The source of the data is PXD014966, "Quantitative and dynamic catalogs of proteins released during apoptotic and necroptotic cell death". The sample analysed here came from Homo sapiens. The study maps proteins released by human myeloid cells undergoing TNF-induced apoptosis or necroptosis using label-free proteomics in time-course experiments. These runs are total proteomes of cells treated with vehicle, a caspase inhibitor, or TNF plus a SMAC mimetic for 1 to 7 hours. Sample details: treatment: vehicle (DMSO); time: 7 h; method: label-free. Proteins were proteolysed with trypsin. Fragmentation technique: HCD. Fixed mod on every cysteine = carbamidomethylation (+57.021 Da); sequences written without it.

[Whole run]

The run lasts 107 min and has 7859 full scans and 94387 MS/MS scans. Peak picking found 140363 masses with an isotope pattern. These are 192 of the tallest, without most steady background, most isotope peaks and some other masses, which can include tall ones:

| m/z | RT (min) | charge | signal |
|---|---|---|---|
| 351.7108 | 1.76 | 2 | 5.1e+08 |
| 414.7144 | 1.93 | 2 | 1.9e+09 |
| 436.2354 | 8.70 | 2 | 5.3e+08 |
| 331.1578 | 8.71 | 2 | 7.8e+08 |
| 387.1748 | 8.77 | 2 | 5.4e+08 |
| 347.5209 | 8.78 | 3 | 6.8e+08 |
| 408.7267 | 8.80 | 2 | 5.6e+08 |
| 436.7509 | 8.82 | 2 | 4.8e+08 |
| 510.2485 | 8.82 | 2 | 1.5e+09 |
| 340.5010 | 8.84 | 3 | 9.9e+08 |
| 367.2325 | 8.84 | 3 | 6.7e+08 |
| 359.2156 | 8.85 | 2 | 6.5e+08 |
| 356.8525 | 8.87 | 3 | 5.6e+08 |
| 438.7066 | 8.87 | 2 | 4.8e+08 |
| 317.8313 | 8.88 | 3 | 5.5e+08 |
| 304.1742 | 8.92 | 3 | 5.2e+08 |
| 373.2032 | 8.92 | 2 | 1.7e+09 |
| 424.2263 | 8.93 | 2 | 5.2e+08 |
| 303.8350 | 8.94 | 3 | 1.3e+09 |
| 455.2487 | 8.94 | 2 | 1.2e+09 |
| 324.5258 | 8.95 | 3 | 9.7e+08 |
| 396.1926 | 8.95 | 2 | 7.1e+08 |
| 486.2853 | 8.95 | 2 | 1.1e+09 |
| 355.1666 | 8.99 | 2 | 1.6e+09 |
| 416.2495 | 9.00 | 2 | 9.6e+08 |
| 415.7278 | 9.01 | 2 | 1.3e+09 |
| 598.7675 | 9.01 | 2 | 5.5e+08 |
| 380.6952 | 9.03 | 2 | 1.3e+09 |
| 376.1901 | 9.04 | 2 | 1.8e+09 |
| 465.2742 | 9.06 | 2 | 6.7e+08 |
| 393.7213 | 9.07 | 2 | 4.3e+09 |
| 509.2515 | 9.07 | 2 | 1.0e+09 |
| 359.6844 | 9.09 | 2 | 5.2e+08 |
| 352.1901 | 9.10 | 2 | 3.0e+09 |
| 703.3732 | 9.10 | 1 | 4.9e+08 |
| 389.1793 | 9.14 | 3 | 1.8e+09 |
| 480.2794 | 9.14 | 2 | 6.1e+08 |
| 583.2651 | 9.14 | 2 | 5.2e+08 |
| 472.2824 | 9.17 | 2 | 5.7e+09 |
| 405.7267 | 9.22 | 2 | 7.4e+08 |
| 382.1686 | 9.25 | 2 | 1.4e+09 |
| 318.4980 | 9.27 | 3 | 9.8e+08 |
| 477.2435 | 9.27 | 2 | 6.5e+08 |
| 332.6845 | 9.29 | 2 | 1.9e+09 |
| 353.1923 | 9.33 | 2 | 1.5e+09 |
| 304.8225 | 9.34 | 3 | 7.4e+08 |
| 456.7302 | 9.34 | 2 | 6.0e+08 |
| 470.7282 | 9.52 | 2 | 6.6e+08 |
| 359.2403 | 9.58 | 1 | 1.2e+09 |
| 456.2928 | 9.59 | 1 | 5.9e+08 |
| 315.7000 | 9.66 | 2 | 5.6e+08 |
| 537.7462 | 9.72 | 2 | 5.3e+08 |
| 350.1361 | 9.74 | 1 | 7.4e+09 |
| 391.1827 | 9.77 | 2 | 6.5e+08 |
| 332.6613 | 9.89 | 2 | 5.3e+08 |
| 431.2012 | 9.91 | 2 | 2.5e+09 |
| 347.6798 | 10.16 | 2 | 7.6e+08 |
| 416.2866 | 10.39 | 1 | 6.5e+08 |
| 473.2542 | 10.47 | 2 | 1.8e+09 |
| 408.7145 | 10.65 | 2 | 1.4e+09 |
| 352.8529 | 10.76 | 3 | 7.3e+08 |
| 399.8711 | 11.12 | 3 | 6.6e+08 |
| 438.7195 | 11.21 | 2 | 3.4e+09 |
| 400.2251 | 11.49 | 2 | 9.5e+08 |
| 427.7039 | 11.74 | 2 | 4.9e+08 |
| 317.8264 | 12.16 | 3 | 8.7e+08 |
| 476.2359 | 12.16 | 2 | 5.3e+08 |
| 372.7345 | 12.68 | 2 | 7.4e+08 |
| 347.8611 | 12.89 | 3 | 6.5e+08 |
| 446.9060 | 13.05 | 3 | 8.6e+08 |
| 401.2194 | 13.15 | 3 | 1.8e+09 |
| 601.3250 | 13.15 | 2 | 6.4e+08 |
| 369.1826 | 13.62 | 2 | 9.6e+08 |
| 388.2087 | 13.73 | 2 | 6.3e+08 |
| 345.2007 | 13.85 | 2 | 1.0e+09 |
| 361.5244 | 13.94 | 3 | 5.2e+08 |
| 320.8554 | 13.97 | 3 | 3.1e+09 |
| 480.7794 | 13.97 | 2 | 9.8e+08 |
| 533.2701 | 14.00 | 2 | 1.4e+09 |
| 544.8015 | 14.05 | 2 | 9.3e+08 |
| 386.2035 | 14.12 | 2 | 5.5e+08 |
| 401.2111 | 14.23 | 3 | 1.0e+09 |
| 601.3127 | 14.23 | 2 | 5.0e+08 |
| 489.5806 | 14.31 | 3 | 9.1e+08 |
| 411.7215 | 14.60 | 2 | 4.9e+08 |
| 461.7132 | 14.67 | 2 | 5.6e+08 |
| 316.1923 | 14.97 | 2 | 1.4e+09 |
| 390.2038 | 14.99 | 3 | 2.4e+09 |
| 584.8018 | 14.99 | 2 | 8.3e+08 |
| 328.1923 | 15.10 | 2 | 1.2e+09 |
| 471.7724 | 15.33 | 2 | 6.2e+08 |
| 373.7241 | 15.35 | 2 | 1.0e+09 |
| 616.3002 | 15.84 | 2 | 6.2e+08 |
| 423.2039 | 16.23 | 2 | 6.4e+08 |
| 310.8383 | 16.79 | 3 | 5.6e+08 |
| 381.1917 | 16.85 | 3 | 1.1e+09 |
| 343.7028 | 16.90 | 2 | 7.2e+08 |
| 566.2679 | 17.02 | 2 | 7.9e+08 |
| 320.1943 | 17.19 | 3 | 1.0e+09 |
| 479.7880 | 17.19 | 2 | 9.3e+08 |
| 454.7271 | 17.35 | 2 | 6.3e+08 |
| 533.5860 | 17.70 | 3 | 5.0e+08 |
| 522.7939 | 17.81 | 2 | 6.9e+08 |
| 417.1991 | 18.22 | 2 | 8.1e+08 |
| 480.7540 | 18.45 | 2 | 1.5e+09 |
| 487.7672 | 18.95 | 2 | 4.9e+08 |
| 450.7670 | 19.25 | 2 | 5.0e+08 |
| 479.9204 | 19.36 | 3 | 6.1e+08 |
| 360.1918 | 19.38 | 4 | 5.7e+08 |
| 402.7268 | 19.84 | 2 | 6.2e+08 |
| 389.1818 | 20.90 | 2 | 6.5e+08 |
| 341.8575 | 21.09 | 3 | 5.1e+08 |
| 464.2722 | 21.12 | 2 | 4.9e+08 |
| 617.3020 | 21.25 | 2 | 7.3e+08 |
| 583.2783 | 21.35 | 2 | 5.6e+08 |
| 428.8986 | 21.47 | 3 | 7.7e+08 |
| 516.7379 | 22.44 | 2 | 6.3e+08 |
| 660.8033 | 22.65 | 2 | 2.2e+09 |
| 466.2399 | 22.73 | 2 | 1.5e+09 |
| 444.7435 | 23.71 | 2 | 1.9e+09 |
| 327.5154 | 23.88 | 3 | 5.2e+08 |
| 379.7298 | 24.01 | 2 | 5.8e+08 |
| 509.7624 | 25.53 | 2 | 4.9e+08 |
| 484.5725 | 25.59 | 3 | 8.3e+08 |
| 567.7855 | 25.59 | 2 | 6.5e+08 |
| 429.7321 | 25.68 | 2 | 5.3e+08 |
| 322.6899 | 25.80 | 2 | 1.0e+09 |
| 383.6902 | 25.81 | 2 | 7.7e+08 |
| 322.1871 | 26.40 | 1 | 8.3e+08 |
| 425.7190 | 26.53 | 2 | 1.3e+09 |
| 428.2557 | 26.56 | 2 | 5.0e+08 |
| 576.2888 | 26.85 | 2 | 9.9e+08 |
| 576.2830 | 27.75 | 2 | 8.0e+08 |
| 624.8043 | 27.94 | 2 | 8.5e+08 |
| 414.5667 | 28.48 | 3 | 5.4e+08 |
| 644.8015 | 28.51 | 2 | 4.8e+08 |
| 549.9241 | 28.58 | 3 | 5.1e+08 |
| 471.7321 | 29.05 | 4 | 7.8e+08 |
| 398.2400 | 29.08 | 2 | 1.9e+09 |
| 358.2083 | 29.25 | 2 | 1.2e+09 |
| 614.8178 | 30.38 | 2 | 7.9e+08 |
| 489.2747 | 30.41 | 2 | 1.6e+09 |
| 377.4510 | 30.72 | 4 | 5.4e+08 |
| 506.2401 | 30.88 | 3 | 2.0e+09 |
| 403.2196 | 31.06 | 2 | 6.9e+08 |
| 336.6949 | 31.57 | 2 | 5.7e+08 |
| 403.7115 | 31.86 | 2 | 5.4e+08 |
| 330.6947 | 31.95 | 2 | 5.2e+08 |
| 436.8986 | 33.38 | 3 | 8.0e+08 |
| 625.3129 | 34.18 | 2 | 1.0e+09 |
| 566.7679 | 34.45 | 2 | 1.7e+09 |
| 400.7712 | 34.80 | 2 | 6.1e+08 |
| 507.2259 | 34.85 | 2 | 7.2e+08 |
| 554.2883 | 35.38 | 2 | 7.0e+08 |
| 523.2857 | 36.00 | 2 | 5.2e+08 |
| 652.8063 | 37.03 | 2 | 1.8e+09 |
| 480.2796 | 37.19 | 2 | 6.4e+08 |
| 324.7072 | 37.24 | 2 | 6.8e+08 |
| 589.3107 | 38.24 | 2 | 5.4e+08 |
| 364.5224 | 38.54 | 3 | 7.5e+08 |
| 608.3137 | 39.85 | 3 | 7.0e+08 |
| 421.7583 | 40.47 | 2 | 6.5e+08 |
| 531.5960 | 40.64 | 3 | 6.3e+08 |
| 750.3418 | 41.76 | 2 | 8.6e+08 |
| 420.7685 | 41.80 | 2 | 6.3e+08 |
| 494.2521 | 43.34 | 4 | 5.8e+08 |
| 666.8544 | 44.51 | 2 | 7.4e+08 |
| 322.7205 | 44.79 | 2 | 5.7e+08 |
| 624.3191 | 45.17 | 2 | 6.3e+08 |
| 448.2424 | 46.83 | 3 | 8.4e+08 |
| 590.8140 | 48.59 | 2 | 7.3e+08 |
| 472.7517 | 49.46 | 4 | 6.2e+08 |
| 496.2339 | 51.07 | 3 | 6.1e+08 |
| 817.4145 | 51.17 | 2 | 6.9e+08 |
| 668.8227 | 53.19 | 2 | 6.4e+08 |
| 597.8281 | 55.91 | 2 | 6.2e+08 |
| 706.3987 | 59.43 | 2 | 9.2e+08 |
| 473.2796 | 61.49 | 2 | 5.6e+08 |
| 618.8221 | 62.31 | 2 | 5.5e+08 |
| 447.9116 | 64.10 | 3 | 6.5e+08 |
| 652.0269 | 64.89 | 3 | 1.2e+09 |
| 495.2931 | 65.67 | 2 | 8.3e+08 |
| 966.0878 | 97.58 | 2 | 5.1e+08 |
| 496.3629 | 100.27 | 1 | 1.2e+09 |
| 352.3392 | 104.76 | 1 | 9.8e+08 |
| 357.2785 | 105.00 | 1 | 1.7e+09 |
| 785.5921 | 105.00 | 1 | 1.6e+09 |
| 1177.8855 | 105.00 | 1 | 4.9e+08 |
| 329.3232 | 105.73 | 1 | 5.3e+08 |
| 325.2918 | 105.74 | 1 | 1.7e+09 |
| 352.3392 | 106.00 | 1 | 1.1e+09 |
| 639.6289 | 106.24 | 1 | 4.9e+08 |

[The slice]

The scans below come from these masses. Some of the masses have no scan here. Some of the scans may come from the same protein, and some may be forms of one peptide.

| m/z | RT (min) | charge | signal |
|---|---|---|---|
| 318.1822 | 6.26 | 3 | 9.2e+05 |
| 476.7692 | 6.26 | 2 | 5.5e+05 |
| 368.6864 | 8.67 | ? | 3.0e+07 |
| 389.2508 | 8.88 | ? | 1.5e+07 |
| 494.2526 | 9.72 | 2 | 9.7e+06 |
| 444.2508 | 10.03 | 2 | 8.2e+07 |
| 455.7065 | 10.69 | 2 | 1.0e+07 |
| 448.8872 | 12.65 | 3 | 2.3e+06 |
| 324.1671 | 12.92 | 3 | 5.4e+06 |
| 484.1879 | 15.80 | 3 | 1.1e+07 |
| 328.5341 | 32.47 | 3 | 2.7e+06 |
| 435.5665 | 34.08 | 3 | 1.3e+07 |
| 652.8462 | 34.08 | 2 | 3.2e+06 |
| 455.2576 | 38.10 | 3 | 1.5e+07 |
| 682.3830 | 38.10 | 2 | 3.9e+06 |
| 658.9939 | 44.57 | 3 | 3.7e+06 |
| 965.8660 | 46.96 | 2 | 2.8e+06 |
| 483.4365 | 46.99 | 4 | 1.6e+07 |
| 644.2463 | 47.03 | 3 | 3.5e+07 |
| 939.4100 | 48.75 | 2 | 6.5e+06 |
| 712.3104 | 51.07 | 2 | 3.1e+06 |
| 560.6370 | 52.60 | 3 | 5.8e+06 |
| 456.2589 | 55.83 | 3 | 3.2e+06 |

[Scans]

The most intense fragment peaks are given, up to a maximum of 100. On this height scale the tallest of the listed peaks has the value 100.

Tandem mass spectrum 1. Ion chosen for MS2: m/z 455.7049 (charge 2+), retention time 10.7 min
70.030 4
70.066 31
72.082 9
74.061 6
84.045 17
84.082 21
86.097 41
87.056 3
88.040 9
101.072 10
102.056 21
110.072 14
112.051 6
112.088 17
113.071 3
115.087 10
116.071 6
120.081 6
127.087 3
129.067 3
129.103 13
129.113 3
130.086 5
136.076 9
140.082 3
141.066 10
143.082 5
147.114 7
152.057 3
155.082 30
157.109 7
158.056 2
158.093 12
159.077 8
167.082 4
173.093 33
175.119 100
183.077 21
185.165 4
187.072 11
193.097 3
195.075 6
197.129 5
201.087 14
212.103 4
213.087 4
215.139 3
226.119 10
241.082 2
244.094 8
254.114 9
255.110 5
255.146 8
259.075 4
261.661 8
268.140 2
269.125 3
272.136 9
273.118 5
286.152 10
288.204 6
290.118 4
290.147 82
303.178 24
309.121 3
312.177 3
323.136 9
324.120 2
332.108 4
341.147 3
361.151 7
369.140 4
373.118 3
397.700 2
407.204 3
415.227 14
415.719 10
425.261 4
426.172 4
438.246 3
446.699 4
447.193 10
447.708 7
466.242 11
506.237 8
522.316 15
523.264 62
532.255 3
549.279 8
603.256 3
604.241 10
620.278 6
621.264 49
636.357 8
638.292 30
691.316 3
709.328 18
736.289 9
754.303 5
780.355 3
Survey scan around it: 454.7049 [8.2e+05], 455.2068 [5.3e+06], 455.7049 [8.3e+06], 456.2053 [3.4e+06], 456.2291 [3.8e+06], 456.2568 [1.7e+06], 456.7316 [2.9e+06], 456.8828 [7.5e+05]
ID: RDSFDDR (prob. 0.85)
Protein: Matrin-3 (MATR3, P43243)
What each peak is: 88.040 D immonium, 112.088 R-NH3 immonium, 120.081 F immonium, 129.113 a1+, 157.109 y1-H2O+, 158.093 y1-NH3+, 175.119 y1+, 255.110 b2-NH3+, 272.136 b2+, 273.118 y2-NH3+, 290.147 y2+, 369.140 y6-NH3++, 446.699 prec-H2O++, 447.193 prec-NH3++, 506.237 b4+, 603.256 b5-H2O+, 604.241 b5-NH3+, 621.264 b5+, 736.289 b6+, 754.303 y6+
Looks chimeric with: EAADGYQR [z=2] - 201.087 b2+, 303.178 y2+, 466.242 y3+, 523.264 y4+, 638.292 y5+, 709.328 y6+

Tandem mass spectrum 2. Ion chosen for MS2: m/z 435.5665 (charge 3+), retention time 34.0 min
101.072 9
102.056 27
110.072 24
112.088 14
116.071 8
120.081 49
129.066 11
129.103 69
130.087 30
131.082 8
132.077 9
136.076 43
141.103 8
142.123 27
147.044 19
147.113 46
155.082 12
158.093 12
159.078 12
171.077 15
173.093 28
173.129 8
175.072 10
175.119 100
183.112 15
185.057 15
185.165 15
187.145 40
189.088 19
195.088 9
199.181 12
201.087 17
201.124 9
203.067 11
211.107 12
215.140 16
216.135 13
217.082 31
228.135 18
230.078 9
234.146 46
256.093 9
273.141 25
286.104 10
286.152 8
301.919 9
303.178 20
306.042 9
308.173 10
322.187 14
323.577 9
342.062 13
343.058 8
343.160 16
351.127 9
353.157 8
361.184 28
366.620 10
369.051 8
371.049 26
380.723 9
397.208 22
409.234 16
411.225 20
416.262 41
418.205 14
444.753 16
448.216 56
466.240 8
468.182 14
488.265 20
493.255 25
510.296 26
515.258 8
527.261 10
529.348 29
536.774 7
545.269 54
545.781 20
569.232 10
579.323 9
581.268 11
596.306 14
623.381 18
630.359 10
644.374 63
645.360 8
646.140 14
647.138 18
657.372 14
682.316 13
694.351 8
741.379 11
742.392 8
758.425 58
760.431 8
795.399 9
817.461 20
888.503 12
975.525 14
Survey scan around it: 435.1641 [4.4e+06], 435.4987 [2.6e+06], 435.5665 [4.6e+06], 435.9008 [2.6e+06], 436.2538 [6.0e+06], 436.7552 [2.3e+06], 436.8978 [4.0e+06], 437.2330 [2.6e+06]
ID: ITDSAGHILYSK (prob. 0.99)
Protein: Transmembrane emp24 domain-containing protein 10 (TMED10, P49755)
What each peak is: 110.072 H immonium, 129.103 y1-H2O+, 130.087 y1-NH3+, 136.076 Y immonium, 147.113 y1+, 187.145 a2+, 215.140 b2+, 216.135 y2-H2O+, 234.146 y2+, 308.173 internal GHI, 353.157 internal SAGH, 380.723 y6++, 397.208 y3+, 409.234 y7++, 444.753 y8++, 488.265 y9++, 510.296 y4+, 536.774 y10-H2O++, 545.781 y10++, 596.306 y11++, 623.381 y5+, 682.316 b7+, 760.431 y6+, 795.399 b8+, 817.461 y7+, 888.503 y8+, 975.525 y9+

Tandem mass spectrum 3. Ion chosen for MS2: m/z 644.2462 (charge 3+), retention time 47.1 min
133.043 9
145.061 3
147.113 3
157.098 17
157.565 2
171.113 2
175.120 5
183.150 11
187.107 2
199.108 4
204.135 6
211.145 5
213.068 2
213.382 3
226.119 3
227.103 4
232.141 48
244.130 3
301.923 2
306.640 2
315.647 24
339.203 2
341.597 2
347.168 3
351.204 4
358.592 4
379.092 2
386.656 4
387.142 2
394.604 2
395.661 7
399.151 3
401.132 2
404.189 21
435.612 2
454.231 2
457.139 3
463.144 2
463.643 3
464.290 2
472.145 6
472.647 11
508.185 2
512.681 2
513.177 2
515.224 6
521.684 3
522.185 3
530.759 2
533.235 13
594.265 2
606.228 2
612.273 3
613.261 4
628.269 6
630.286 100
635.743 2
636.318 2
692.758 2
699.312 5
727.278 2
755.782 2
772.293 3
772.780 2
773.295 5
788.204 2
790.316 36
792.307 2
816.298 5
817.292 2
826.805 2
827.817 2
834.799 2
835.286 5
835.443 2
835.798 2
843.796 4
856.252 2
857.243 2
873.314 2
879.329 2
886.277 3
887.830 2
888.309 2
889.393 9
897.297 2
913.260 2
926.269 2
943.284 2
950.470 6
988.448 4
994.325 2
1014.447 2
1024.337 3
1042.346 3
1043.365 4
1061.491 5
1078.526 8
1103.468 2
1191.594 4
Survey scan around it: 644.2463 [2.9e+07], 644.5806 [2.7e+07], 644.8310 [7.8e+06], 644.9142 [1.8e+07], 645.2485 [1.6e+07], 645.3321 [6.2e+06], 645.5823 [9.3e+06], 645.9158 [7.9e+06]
ID: GVSGSCNIDVVCPEGDGR + an iron(III) ion in place of three protons (+52.911 Da) (site open) (prob. 0.90)
Protein: Protease 1 (P15636, Achromobacter lyticus), a common contaminant
What each peak is: 133.043 C(cam) immonium, 145.061 internal SG, 157.098 b2+, 175.120 y1+, 187.107 internal VS, 199.108 internal PE-CO, 226.119 b3-H2O+, 227.103 internal PE, 232.141 y2+, 244.130 b3+, 306.640 y6-H2O++, 315.647 y6++, 347.168 y3+, 386.656 y7-H2O++, 395.661 y7++, 399.151 internal PEGD, 404.189 y4+, 515.224 y5-H2O+, 533.235 y5+, 612.273 y6-H2O+, 613.261 y6-NH3+, 630.286 y6+, 773.295 y7-NH3+, 790.316 y7+, 835.798 y15-NH3++, 887.830 y16++, 889.393 y8+, 943.284 b9+, 988.448 y9+, 1024.337 b10-H2O+, 1042.346 b10+

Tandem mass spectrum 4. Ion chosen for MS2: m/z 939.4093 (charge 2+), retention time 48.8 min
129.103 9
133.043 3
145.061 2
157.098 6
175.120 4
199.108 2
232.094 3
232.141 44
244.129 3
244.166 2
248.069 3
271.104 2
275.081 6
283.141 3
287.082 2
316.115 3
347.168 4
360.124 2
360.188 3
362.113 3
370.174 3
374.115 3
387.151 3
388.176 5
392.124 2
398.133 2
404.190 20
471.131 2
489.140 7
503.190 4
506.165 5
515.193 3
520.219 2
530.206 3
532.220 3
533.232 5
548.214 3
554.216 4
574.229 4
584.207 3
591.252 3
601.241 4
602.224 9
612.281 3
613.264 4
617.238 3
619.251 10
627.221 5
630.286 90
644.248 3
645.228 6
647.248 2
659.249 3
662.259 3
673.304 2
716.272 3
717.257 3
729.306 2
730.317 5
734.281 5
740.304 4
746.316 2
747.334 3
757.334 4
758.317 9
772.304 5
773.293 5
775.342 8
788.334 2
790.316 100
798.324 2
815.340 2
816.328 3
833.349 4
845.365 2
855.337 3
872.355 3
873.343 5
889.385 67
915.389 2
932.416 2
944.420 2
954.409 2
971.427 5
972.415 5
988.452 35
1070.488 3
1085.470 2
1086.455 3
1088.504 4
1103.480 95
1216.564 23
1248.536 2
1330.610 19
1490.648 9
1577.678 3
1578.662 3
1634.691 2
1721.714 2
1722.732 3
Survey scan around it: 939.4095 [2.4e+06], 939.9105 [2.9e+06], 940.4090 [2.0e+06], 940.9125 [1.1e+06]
Compared with scan 3, the neutral mass is about 52.91 Da lighter. The peaks in common include that scan's y2+, y3+, y4+, y5+, y6+, y7+, y8+ and y9+.
ID: GVSGSCNIDVVCPEGDGR (prob. 0.99)
Protein: Protease 1 (P15636, Achromobacter lyticus), a common contaminant
What each peak is: 129.103 a2+, 133.043 C(cam) immonium, 145.061 internal SG, 157.098 b2+, 175.120 y1+, 232.094 internal SGS, 232.141 y2+, 244.129 b3+, 248.069 internal SC, 275.081 internal CN, 283.141 b4-H2O+, 347.168 y3+, 362.113 internal SCN, 370.174 b5-H2O+, 392.124 internal SGSC, 404.190 y4+, 503.190 internal CNID, 520.219 a6+, 530.206 b6-H2O+, 533.232 y5+, 548.214 b6+, 612.281 y6-H2O+, 613.264 y6-NH3+, 630.286 y6+, 644.248 b7-H2O+, 645.228 b7-NH3+, 662.259 b7+, 757.334 b8-H2O+, 758.317 b8-NH3+, 772.304 y7-H2O+, 773.293 y7-NH3+, 775.342 b8+, 790.316 y7+, 872.355 b9-H2O+, 873.343 b9-NH3+, 889.385 y8+, 971.427 b10-H2O+, 972.415 b10-NH3+, 988.452 y9+, 1070.488 b11-H2O+, 1085.470 y10-H2O+, 1086.455 y10-NH3+, 1088.504 b11+, 1103.480 y10+, 1216.564 y11+, 1248.536 b12+, 1330.610 y12+, 1490.648 y13+, 1577.678 y14+, 1634.691 y15+, 1721.714 y16+, 1722.732 y16+ M+1

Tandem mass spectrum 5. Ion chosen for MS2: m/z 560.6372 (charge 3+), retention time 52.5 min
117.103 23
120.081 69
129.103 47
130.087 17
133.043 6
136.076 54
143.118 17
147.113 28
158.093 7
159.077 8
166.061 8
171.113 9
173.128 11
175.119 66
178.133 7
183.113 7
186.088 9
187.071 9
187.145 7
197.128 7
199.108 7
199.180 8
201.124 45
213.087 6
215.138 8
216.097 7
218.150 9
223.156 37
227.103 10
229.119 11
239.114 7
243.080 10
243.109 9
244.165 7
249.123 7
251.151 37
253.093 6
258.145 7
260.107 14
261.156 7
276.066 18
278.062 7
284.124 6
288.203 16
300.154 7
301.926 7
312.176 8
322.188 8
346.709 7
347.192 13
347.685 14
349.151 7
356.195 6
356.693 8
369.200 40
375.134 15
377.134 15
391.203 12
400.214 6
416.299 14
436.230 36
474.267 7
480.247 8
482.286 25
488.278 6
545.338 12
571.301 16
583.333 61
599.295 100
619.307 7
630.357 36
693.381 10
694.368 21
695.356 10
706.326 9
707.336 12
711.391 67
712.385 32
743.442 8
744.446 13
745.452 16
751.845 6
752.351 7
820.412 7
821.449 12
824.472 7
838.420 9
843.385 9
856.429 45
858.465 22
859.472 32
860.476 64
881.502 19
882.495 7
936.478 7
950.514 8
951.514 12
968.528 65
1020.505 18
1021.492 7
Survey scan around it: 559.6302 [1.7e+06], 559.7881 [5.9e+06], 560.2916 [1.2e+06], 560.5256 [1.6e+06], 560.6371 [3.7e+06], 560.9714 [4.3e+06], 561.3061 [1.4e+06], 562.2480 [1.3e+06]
ID: HIANYISGIQTIGHR (prob. 0.99)
Protein: Splicing factor 3B subunit 3 (SF3B3, Q15393)
What each peak is: 136.076 Y immonium, 143.118 internal GI-CO, 158.093 y1-NH3+, 171.113 internal GI, 173.128 internal IS-CO, 175.119 y1+, 183.113 internal IS-H2O, 186.088 internal AN, 187.145 internal TI-CO, 197.128 internal TI-H2O, 201.124 internal IS, 215.138 internal TI, 223.156 a2+, 251.151 b2+, 258.145 internal ISG, 300.154 b5++, 312.176 y2+, 322.188 b3+, 347.192 y6-H2O++, 347.685 b6-H2O++, 349.151 internal ANY, 356.195 y6++, 356.693 b6++, 369.200 y3+, 391.203 b7-H2O++, 400.214 b7++, 436.230 b4+, 482.286 y4+, 571.301 a5+, 583.333 y5+, 599.295 b5+, 693.381 y6-H2O+, 694.368 b6-H2O+, 695.356 b6-NH3+, 711.391 y6+, 712.385 b6+, 824.472 y7+, 838.420 b8-H2O+, 856.429 b8+, 881.502 y8+, 950.514 y9-H2O+, 951.514 b9-H2O+, 968.528 y9+
Looks chimeric with: VCDIAAELAR [z=2] - 260.107 b2+, 375.134 b3+, 630.357 y6+, 743.442 y7+, 858.465 y8+

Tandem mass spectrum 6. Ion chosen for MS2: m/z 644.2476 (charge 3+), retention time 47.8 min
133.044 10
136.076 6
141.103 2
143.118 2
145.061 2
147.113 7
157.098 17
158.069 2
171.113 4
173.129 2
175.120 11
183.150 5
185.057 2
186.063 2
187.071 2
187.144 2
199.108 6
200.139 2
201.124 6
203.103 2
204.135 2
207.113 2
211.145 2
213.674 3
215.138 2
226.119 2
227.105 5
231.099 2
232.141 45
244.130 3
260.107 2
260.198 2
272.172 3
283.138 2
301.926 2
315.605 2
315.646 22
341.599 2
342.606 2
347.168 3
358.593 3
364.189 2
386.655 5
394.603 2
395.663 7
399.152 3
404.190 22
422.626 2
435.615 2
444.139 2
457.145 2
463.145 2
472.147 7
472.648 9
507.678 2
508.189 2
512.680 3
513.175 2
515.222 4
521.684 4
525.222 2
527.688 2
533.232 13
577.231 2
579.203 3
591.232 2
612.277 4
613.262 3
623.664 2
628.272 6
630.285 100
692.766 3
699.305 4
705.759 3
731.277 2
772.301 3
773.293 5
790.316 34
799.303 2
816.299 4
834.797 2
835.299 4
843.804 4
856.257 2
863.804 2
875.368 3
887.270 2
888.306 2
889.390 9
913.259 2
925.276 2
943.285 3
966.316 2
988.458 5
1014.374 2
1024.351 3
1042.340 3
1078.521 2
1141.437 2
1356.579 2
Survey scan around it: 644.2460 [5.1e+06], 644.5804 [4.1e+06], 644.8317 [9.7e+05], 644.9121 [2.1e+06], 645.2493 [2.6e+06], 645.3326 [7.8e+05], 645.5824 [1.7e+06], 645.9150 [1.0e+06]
Same precursor as scan 3. The peaks in common include that scan's y4+, y5+, y6+, y6++, y7+, y7++, y8+ and y9+.
ID: GVSGSCNIDVVCPEGDGR and an iron(III) ion in place of three protons (+52.911 Da), position not fixed by the fragments (prob. 0.90)
Protein: Protease 1 (P15636, Achromobacter lyticus), a common contaminant
What each peak is: 133.044 C(cam) immonium, 145.061 internal SG, 157.098 b2+, 175.120 y1+, 187.071 internal EG, 199.108 internal PE-CO, 226.119 b3-H2O+, 227.105 internal PE, 232.141 y2+, 244.130 b3+, 260.107 internal VC, 283.138 b4-H2O+, 315.646 y6++, 347.168 y3+, 386.655 y7-H2O++, 395.663 y7++, 399.152 internal PEGD, 404.190 y4+, 515.222 y5-H2O+, 533.232 y5+, 612.277 y6-H2O+, 613.262 y6-NH3+, 630.285 y6+, 772.301 y7-H2O+, 773.293 y7-NH3+, 790.316 y7+, 835.299 y15-H2O++, 889.390 y8+, 925.276 b9-H2O+, 943.285 b9+, 988.458 y9+, 1042.340 b10+

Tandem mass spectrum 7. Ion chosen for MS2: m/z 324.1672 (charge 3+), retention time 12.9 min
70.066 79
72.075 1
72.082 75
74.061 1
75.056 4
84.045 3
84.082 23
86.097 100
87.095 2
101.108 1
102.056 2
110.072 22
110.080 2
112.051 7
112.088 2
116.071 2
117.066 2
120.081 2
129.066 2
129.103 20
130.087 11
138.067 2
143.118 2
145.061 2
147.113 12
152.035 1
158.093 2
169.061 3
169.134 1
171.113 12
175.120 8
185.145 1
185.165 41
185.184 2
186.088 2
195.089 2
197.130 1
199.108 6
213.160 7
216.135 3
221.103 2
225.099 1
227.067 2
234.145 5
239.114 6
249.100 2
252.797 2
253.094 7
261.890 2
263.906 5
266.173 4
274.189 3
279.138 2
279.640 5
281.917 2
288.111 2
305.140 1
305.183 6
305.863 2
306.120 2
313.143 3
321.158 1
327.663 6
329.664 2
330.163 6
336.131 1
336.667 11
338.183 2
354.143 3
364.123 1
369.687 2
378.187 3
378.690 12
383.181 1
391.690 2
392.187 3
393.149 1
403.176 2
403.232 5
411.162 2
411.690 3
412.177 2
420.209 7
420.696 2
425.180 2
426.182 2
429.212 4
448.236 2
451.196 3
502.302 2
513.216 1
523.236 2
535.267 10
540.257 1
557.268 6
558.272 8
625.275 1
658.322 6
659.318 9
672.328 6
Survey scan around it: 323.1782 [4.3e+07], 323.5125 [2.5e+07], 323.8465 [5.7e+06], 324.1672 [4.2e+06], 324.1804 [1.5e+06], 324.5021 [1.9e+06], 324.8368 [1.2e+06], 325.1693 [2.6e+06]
ID: LGQHSCLR (prob. 0.99)
Protein: Zinc finger protein 330 (ZNF330, Q9Y3S2)
What each peak is: 84.045 Q-NH3 immonium, 86.097 L/I immonium, 110.072 H immonium, 112.088 R-NH3 immonium, 143.118 a2+, 158.093 y1-NH3+, 171.113 b2+, 175.120 y1+, 327.663 y5-H2O++, 336.667 y5++, 391.690 y6-H2O++, 392.187 y6-NH3++, 420.696 y7-NH3++, 429.212 y7++, 448.236 y3+, 535.267 y4+, 672.328 y5+
Looks chimeric with: VLPTHDASK [z=3] - 147.113 y1+, 213.160 b2+, 234.145 y2+, 305.183 y3+, 420.209 y4+, 557.268 y5+, 658.322 y6+

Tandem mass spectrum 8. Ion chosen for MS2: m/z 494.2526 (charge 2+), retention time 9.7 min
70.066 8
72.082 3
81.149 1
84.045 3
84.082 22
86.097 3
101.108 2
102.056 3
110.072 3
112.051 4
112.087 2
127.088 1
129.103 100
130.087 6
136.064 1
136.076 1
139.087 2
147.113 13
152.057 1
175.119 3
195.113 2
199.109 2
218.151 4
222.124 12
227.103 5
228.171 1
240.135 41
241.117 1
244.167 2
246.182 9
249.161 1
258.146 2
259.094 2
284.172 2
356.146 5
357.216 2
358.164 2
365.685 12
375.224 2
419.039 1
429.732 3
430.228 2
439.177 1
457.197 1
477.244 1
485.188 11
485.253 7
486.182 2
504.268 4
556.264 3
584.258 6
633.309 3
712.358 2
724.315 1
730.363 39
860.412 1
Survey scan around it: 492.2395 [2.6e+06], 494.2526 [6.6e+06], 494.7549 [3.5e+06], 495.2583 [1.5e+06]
ID: EKPEEEVK (prob. 0.99)
Protein: Spliceosome-associated protein CWC27 homolog (CWC27, Q6UX04)
What each peak is: 70.066 P immonium, 72.082 V immonium, 84.045 E-H2O immonium, 84.082 K-NH3 immonium, 101.108 K immonium, 102.056 a1+, 129.103 y1-H2O+, 130.087 y1-NH3+, 147.113 y1+, 199.109 internal PE-CO, 227.103 internal PE, 228.171 y2-H2O+, 240.135 b2-H2O+, 241.117 b2-NH3+, 246.182 y2+, 258.146 b2+, 259.094 internal EE, 356.146 internal PEE, 357.216 y3-H2O+, 358.164 internal EEV, 365.685 y6++, 375.224 y3+, 429.732 y7++, 485.188 internal PEEE, 485.253 prec-H2O++, 504.268 y4+, 584.258 internal PEEEV, 633.309 y5+, 712.358 y6-H2O+, 724.315 b6-H2O+, 730.363 y6+

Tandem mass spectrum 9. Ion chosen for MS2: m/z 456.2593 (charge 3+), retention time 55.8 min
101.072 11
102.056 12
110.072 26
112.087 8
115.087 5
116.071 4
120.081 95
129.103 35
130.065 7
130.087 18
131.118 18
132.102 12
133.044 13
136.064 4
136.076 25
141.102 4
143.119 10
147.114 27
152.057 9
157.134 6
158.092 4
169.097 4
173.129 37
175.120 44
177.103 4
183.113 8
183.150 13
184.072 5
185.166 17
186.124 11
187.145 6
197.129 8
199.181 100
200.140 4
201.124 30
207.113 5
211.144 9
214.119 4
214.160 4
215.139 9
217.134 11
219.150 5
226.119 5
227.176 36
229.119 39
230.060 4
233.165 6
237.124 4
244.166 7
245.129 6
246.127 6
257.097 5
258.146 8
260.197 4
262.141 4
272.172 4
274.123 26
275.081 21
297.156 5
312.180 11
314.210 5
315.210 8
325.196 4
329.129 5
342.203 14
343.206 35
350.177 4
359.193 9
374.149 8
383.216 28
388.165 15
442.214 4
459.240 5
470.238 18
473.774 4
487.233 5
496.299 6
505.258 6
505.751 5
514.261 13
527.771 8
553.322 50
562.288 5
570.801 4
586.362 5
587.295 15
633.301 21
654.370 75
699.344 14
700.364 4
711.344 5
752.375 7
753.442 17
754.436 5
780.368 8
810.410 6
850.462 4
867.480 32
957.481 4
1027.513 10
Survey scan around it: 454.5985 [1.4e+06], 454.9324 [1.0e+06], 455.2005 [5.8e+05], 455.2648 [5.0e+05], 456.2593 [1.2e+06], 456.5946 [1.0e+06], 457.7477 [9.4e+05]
ID: LIICNVTGIAHR (prob. 0.99)
Protein: Transcription elongation factor SPT6 (SUPT6H, Q7KZ85)
What each peak is: 110.072 H immonium, 112.087 R-NH3 immonium, 133.044 C(cam) immonium, 158.092 y1-NH3+, 175.120 y1+, 199.181 a2+, 227.176 b2+, 258.146 internal VTG, 312.180 y2+, 374.149 internal CNV, 383.216 y3+, 388.165 internal ICN, 487.233 internal ICNV, 496.299 y4+, 505.258 y9-H2O++, 505.751 y9-NH3++, 514.261 y9++, 553.322 y5+, 562.288 y10-NH3++, 570.801 y10++, 654.370 y6+, 753.442 y7+, 850.462 y8-NH3+, 867.480 y8+, 1027.513 y9+
Looks chimeric with: TVLPFVNTHPDK [z=3] - 147.114 y1+, 201.124 b2+, 262.141 y2+, 314.210 b3+, 359.193 y3+, 711.344 y6+, 810.410 y7+, 957.481 y8+

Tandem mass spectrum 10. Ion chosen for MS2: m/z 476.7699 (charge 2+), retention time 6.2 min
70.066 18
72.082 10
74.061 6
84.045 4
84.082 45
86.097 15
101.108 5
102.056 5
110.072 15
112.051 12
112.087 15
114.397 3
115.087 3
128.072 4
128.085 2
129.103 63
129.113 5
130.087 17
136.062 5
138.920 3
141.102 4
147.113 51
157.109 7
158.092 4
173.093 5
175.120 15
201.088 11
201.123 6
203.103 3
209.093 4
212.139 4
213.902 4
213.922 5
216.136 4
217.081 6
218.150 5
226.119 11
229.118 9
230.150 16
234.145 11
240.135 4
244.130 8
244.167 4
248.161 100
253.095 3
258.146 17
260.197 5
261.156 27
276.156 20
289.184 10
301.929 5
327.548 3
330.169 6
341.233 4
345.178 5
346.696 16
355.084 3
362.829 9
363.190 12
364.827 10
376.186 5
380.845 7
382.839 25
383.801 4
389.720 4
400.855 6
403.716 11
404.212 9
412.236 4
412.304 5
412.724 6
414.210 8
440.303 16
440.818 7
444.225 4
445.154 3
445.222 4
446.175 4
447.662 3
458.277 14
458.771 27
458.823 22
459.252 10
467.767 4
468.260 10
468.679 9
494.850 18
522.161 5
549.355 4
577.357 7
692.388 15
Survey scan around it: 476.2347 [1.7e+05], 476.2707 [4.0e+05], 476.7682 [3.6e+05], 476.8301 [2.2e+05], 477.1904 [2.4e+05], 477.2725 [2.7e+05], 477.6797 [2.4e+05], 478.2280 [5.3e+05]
ID: RAIVHDNK (prob. 0.95)
Protein: Filamin-B (FLNB, O75369)
What each peak is: 72.082 V immonium, 84.082 K-NH3 immonium, 86.097 L/I immonium, 101.108 K immonium, 110.072 H immonium, 112.087 R-NH3 immonium, 129.103 y1-H2O+, 129.113 a1+, 130.087 y1-NH3+, 147.113 y1+, 212.139 b4-NH3++, 244.130 y2-NH3+, 261.156 y2+, 289.184 b5++, 341.233 b3+, 346.696 b6++, 376.186 y3+, 389.720 y7-H2O++, 403.716 b7++, 412.304 a4+, 440.303 b4+, 467.767 prec-H2O++, 468.260 prec-NH3++, 577.357 b5+, 692.388 b6+

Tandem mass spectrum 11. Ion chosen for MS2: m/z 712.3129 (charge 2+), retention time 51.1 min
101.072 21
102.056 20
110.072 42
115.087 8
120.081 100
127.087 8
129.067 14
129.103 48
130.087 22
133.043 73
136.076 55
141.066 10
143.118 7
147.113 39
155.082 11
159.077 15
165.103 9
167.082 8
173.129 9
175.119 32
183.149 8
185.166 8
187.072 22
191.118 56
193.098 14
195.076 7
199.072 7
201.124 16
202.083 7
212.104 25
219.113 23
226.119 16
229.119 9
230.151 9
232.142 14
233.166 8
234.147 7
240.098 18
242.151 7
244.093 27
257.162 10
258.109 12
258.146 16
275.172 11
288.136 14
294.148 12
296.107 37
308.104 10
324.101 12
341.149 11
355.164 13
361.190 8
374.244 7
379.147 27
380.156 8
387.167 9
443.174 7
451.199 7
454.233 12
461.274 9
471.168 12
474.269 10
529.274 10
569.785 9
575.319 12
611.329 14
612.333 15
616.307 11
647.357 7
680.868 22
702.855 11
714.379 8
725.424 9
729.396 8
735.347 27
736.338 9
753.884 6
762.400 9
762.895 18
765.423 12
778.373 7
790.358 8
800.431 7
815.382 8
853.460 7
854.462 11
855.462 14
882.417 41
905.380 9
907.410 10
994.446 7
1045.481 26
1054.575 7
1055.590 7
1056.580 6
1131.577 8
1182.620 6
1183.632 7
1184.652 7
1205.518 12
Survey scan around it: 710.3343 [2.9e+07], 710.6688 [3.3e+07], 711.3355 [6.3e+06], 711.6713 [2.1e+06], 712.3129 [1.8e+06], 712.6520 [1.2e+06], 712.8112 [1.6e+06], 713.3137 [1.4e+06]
ID: AFCYFCNSVQK (prob. 0.99)
Protein: Zinc finger protein 330 (ZNF330, Q9Y3S2)
What each peak is: 101.072 Q immonium, 120.081 F immonium, 129.103 y1-H2O+, 130.087 y1-NH3+, 133.043 C(cam) immonium, 136.076 Y immonium, 147.113 y1+, 191.118 a2+, 219.113 b2+, 257.162 y2-H2O+, 258.146 y2-NH3+, 275.172 y2+, 374.244 y3+, 379.147 b3+, 461.274 y4+, 471.168 internal FCY, 575.319 y5+, 735.347 y6+, 882.417 y7+, 1045.481 y8+, 1205.518 y9+

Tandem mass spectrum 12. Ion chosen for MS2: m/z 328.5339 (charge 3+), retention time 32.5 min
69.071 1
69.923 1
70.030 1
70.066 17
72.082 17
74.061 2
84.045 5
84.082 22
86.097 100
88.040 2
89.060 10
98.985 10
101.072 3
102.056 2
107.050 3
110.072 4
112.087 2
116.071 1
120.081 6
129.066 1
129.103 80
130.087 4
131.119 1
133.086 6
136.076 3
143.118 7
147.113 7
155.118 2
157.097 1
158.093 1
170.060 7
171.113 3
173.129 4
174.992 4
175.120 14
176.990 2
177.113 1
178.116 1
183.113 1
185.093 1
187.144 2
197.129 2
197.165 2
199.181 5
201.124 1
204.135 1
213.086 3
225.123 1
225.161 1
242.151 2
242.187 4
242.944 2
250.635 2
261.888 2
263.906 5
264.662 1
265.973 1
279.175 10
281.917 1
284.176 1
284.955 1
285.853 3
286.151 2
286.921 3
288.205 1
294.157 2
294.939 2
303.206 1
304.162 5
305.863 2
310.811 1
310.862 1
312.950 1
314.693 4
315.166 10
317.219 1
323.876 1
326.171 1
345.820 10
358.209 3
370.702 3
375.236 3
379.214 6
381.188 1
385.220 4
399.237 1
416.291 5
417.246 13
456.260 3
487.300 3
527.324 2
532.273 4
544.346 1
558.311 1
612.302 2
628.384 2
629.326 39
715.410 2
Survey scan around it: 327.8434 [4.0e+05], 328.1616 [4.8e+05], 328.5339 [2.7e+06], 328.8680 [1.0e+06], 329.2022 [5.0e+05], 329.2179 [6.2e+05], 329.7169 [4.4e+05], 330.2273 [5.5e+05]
ID: LLKPDIER (prob. 0.99)
Protein: Transcription elongation factor, mitochondrial (TEFM, Q96QE5)
What each peak is: 70.066 P immonium, 84.045 E-H2O immonium, 84.082 K-NH3 immonium, 86.097 L/I immonium, 88.040 D immonium, 102.056 E immonium, 112.087 R-NH3 immonium, 158.093 y1-NH3+, 175.120 y1+, 199.181 a2+, 284.176 b5++, 286.151 y2-H2O+, 304.162 y2+, 315.166 y5++, 326.171 internal PDI, 370.702 y6-NH3++, 379.214 y6++, 399.237 y3-H2O+, 417.246 y3+, 532.273 y4+, 612.302 y5-NH3+, 629.326 y5+

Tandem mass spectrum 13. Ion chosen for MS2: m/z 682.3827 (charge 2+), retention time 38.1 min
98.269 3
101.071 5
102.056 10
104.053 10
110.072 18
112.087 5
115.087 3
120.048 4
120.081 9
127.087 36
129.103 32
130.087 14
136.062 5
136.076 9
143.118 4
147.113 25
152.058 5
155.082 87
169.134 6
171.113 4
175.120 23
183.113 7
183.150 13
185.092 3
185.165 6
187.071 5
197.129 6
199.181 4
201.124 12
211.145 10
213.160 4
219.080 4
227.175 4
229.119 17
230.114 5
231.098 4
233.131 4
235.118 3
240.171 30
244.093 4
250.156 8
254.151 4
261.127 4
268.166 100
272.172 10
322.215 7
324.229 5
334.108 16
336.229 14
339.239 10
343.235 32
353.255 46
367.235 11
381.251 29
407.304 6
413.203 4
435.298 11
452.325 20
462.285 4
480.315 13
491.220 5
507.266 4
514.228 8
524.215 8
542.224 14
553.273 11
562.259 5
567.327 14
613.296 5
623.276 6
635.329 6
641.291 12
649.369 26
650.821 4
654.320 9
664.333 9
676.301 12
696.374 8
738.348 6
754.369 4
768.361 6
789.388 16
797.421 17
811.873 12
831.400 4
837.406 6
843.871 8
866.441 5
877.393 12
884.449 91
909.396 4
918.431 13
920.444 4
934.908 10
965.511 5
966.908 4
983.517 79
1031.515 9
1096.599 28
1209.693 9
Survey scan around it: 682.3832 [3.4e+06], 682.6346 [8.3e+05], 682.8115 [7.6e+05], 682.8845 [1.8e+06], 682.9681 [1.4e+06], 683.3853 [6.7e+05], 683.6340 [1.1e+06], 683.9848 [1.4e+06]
ID: GPLLVSTESHPVK (prob. 0.99)
Protein: Ribosomal RNA-processing protein 7 homolog A (RRP7A, Q9Y3A4)
What each peak is: 102.056 E immonium, 110.072 H immonium, 127.087 a2+, 129.103 y1-H2O+, 130.087 y1-NH3+, 147.113 y1+, 155.082 b2+, 169.134 internal PV-CO, 183.150 internal PL-CO, 185.165 internal LV-CO, 197.129 internal PV, 199.181 internal LL-CO, 211.145 internal PL, 213.160 internal LV, 227.175 internal LL, 231.098 internal TE, 235.118 internal HP, 240.171 a3+, 250.156 b3-H2O+, 268.166 b3+, 324.229 internal PLL, 343.235 y3+, 353.255 a4+, 381.251 b4+, 452.325 a5+, 462.285 y4-H2O+, 480.315 b5+, 567.327 y5+, 696.374 y6+, 797.421 y7+, 866.441 y8-H2O+, 884.449 y8+, 965.511 y9-H2O+, 983.517 y9+, 1096.599 y10+, 1209.693 y11+
Looks chimeric with: DAM[Oxidation]LELNASNDR [z=2] - 175.120 y1+, 187.071 b2+, 334.108 b3+, 491.220 y4+, 562.259 y5+, 676.301 y6+, 789.388 y7+, 918.431 y8+, 1031.515 y9+

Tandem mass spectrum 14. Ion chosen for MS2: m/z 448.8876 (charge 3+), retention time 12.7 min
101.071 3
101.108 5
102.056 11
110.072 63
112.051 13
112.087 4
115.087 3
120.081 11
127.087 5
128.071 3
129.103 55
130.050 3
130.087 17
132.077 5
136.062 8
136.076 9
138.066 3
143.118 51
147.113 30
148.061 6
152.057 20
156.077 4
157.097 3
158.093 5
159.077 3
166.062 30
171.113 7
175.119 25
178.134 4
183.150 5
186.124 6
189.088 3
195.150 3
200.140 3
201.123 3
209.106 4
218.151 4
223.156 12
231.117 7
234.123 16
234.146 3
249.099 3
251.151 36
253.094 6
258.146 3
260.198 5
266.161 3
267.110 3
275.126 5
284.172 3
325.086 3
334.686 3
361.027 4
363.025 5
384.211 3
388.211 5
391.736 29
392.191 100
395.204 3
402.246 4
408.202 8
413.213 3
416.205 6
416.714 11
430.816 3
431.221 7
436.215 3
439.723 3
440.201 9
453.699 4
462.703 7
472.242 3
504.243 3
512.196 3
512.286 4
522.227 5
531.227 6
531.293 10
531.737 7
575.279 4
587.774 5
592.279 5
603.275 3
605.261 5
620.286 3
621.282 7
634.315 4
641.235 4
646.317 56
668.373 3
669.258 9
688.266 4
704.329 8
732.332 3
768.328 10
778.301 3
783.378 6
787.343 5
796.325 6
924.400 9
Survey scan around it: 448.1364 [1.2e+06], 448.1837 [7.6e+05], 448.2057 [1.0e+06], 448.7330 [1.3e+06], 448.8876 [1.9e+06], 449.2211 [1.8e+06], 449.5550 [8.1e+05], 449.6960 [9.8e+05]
ID: GIIHHVCDEHK (prob. 0.99)
Protein: DEP domain-containing mTOR-interacting protein (DEPTOR, Q8TB45)
What each peak is: 101.108 K immonium, 102.056 E immonium, 110.072 H immonium, 129.103 y1-H2O+, 130.087 y1-NH3+, 143.118 a2+, 147.113 y1+, 171.113 b2+, 266.161 y2-H2O+, 284.172 y2+, 388.211 internal IHH, 395.204 y3-H2O+, 413.213 y3+, 453.699 y7-H2O++, 462.703 y7++, 512.196 internal HVCD, 522.227 y8-H2O++, 531.227 y8++, 587.774 y9++, 688.266 y5+, 787.343 y6+, 924.400 y7+

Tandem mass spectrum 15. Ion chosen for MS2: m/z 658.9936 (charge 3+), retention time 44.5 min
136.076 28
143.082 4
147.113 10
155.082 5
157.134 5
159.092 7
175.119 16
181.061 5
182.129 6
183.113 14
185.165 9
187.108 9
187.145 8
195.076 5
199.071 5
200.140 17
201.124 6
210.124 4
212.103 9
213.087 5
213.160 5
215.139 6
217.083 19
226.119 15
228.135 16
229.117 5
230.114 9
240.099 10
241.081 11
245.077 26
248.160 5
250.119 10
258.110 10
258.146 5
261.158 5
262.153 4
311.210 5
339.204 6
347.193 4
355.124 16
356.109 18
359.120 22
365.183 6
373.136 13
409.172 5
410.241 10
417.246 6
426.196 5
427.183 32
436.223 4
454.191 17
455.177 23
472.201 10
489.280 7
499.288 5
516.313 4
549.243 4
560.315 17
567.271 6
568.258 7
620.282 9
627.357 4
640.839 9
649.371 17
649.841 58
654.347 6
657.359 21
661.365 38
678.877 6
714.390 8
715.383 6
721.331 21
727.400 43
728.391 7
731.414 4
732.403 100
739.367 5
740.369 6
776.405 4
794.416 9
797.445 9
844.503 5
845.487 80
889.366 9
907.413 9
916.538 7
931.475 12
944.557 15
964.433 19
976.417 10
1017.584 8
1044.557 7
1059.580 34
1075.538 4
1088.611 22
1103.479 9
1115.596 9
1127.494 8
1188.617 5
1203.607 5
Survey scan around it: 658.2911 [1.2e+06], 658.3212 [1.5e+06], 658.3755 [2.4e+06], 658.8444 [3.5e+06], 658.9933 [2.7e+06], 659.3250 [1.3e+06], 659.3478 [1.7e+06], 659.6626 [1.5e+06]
ID: DQ[Deamidated]NYPGAIAIHHPNVAEK (prob. 0.95)
Protein: Protease 1 (P15636, Achromobacter lyticus), a common contaminant
What each peak is: 136.076 Y immonium, 147.113 y1+, 217.083 a2+, 245.077 b2+, 258.146 y2-H2O+, 347.193 y3+, 359.120 b3+, 657.359 y6+, 678.877 y13++, 727.400 y14++, 776.405 y7-H2O+, 794.416 y7+, 931.475 y8+, 1044.557 y9+, 1115.596 y10+

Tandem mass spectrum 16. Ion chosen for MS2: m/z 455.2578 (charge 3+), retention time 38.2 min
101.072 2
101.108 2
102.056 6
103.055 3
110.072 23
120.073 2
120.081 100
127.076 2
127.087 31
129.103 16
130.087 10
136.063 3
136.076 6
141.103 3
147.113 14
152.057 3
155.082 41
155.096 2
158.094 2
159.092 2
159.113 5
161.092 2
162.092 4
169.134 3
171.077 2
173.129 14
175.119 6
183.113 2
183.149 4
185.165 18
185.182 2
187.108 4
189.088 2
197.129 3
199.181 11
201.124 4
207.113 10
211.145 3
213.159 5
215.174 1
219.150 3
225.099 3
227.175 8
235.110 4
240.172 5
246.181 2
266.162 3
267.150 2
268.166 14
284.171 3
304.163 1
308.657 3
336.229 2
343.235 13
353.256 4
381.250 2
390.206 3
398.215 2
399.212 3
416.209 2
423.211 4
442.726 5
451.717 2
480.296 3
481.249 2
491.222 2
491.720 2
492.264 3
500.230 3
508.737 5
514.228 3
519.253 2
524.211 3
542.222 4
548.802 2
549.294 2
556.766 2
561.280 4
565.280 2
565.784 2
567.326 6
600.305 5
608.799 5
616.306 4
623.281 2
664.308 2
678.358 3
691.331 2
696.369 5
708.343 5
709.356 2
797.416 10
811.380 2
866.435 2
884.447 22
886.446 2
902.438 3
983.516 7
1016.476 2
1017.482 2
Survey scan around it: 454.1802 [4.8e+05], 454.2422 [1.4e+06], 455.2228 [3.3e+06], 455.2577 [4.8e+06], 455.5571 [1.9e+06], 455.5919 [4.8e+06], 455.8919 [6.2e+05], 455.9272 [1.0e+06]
The same neutral mass as scan 13, at another charge and at about the same time. Shared peaks include that scan's b4+, y1+, y3+, y5+, y6+, y7+, y8+ and y9+.
ID: GPLLVSTESHPVK (prob. 0.99)
Protein: Ribosomal RNA-processing protein 7 homolog A (RRP7A, Q9Y3A4)
What each peak is: 101.108 K immonium, 102.056 E immonium, 110.072 H immonium, 127.087 a2+, 129.103 y1-H2O+, 130.087 y1-NH3+, 147.113 y1+, 155.082 b2+, 240.172 a3+, 246.181 y2+, 268.166 b3+, 343.235 y3+, 353.256 a4+, 381.250 b4+, 390.206 y7-H2O++, 399.212 y7++, 442.726 y8++, 480.296 y4+, 492.264 y9++, 548.802 y10++, 567.326 y5+, 678.358 y6-H2O+, 696.369 y6+, 797.416 y7+, 866.435 y8-H2O+, 884.447 y8+, 983.516 y9+

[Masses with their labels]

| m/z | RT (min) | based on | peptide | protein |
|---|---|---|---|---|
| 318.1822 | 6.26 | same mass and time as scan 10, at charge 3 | RAIVHDNK | FLNB |
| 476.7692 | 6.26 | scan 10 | RAIVHDNK | FLNB |
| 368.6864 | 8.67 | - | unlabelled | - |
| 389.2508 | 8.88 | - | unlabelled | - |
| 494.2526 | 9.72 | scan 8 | EKPEEEVK | CWC27 |
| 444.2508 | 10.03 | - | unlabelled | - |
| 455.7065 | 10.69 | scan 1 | RDSFDDR | MATR3 |
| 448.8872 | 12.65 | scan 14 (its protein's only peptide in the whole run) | GIIHHVCDEHK | DEPTOR (rests on one peptide) |
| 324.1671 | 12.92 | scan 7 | LGQHSCLR | ZNF330 |
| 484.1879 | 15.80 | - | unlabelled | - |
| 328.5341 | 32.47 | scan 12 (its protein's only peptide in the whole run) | LLKPDIER | TEFM (rests on one peptide) |
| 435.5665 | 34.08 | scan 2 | ITDSAGHILYSK | TMED10 |
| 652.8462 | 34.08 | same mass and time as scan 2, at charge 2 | ITDSAGHILYSK | TMED10 |
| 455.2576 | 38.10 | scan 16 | GPLLVSTESHPVK | RRP7A |
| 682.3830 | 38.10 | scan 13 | GPLLVSTESHPVK | RRP7A |
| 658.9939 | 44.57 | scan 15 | DQ[Deamidated]NYPGAIAIHHPNVAEK | Protease 1 (P15636) of Achromobacter lyticus, a contaminant |
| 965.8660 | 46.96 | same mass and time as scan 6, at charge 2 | GVSGSCNIDVVCPEGDGR, carrying an iron(III) ion in place of three protons (+52.911 Da) at an undetermined site | Protease 1 (P15636) of Achromobacter lyticus, a contaminant |
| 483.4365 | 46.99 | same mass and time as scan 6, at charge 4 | GVSGSCNIDVVCPEGDGR, carrying an iron(III) ion in place of three protons (+52.911 Da) at an undetermined site | Protease 1 (P15636) of Achromobacter lyticus, a contaminant |
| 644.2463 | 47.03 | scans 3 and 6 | GVSGSCNIDVVCPEGDGR with an iron(III) ion in place of three protons (+52.911 Da); the site is not settled | Protease 1 (P15636) of Achromobacter lyticus, a contaminant |
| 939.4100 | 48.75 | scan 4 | GVSGSCNIDVVCPEGDGR | Protease 1 (P15636) of Achromobacter lyticus, a contaminant |
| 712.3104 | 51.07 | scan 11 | AFCYFCNSVQK | ZNF330 |
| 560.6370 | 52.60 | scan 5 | HIANYISGIQTIGHR | SF3B3 |
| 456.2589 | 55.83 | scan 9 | LIICNVTGIAHR | SUPT6H |

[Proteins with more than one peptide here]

- Scans 3, 4, 6 and 15: 2 peptides of Protease 1 (P15636, Achromobacter lyticus), a common contaminant. These scans cover residues 206-223 and 343-360 of its 653 residues.
- Scans 7 and 11: 2 peptides of Zinc finger protein 330 (ZNF330, Q9Y3S2). These scans cover residues 53-63 and 181-188 of its 320 residues.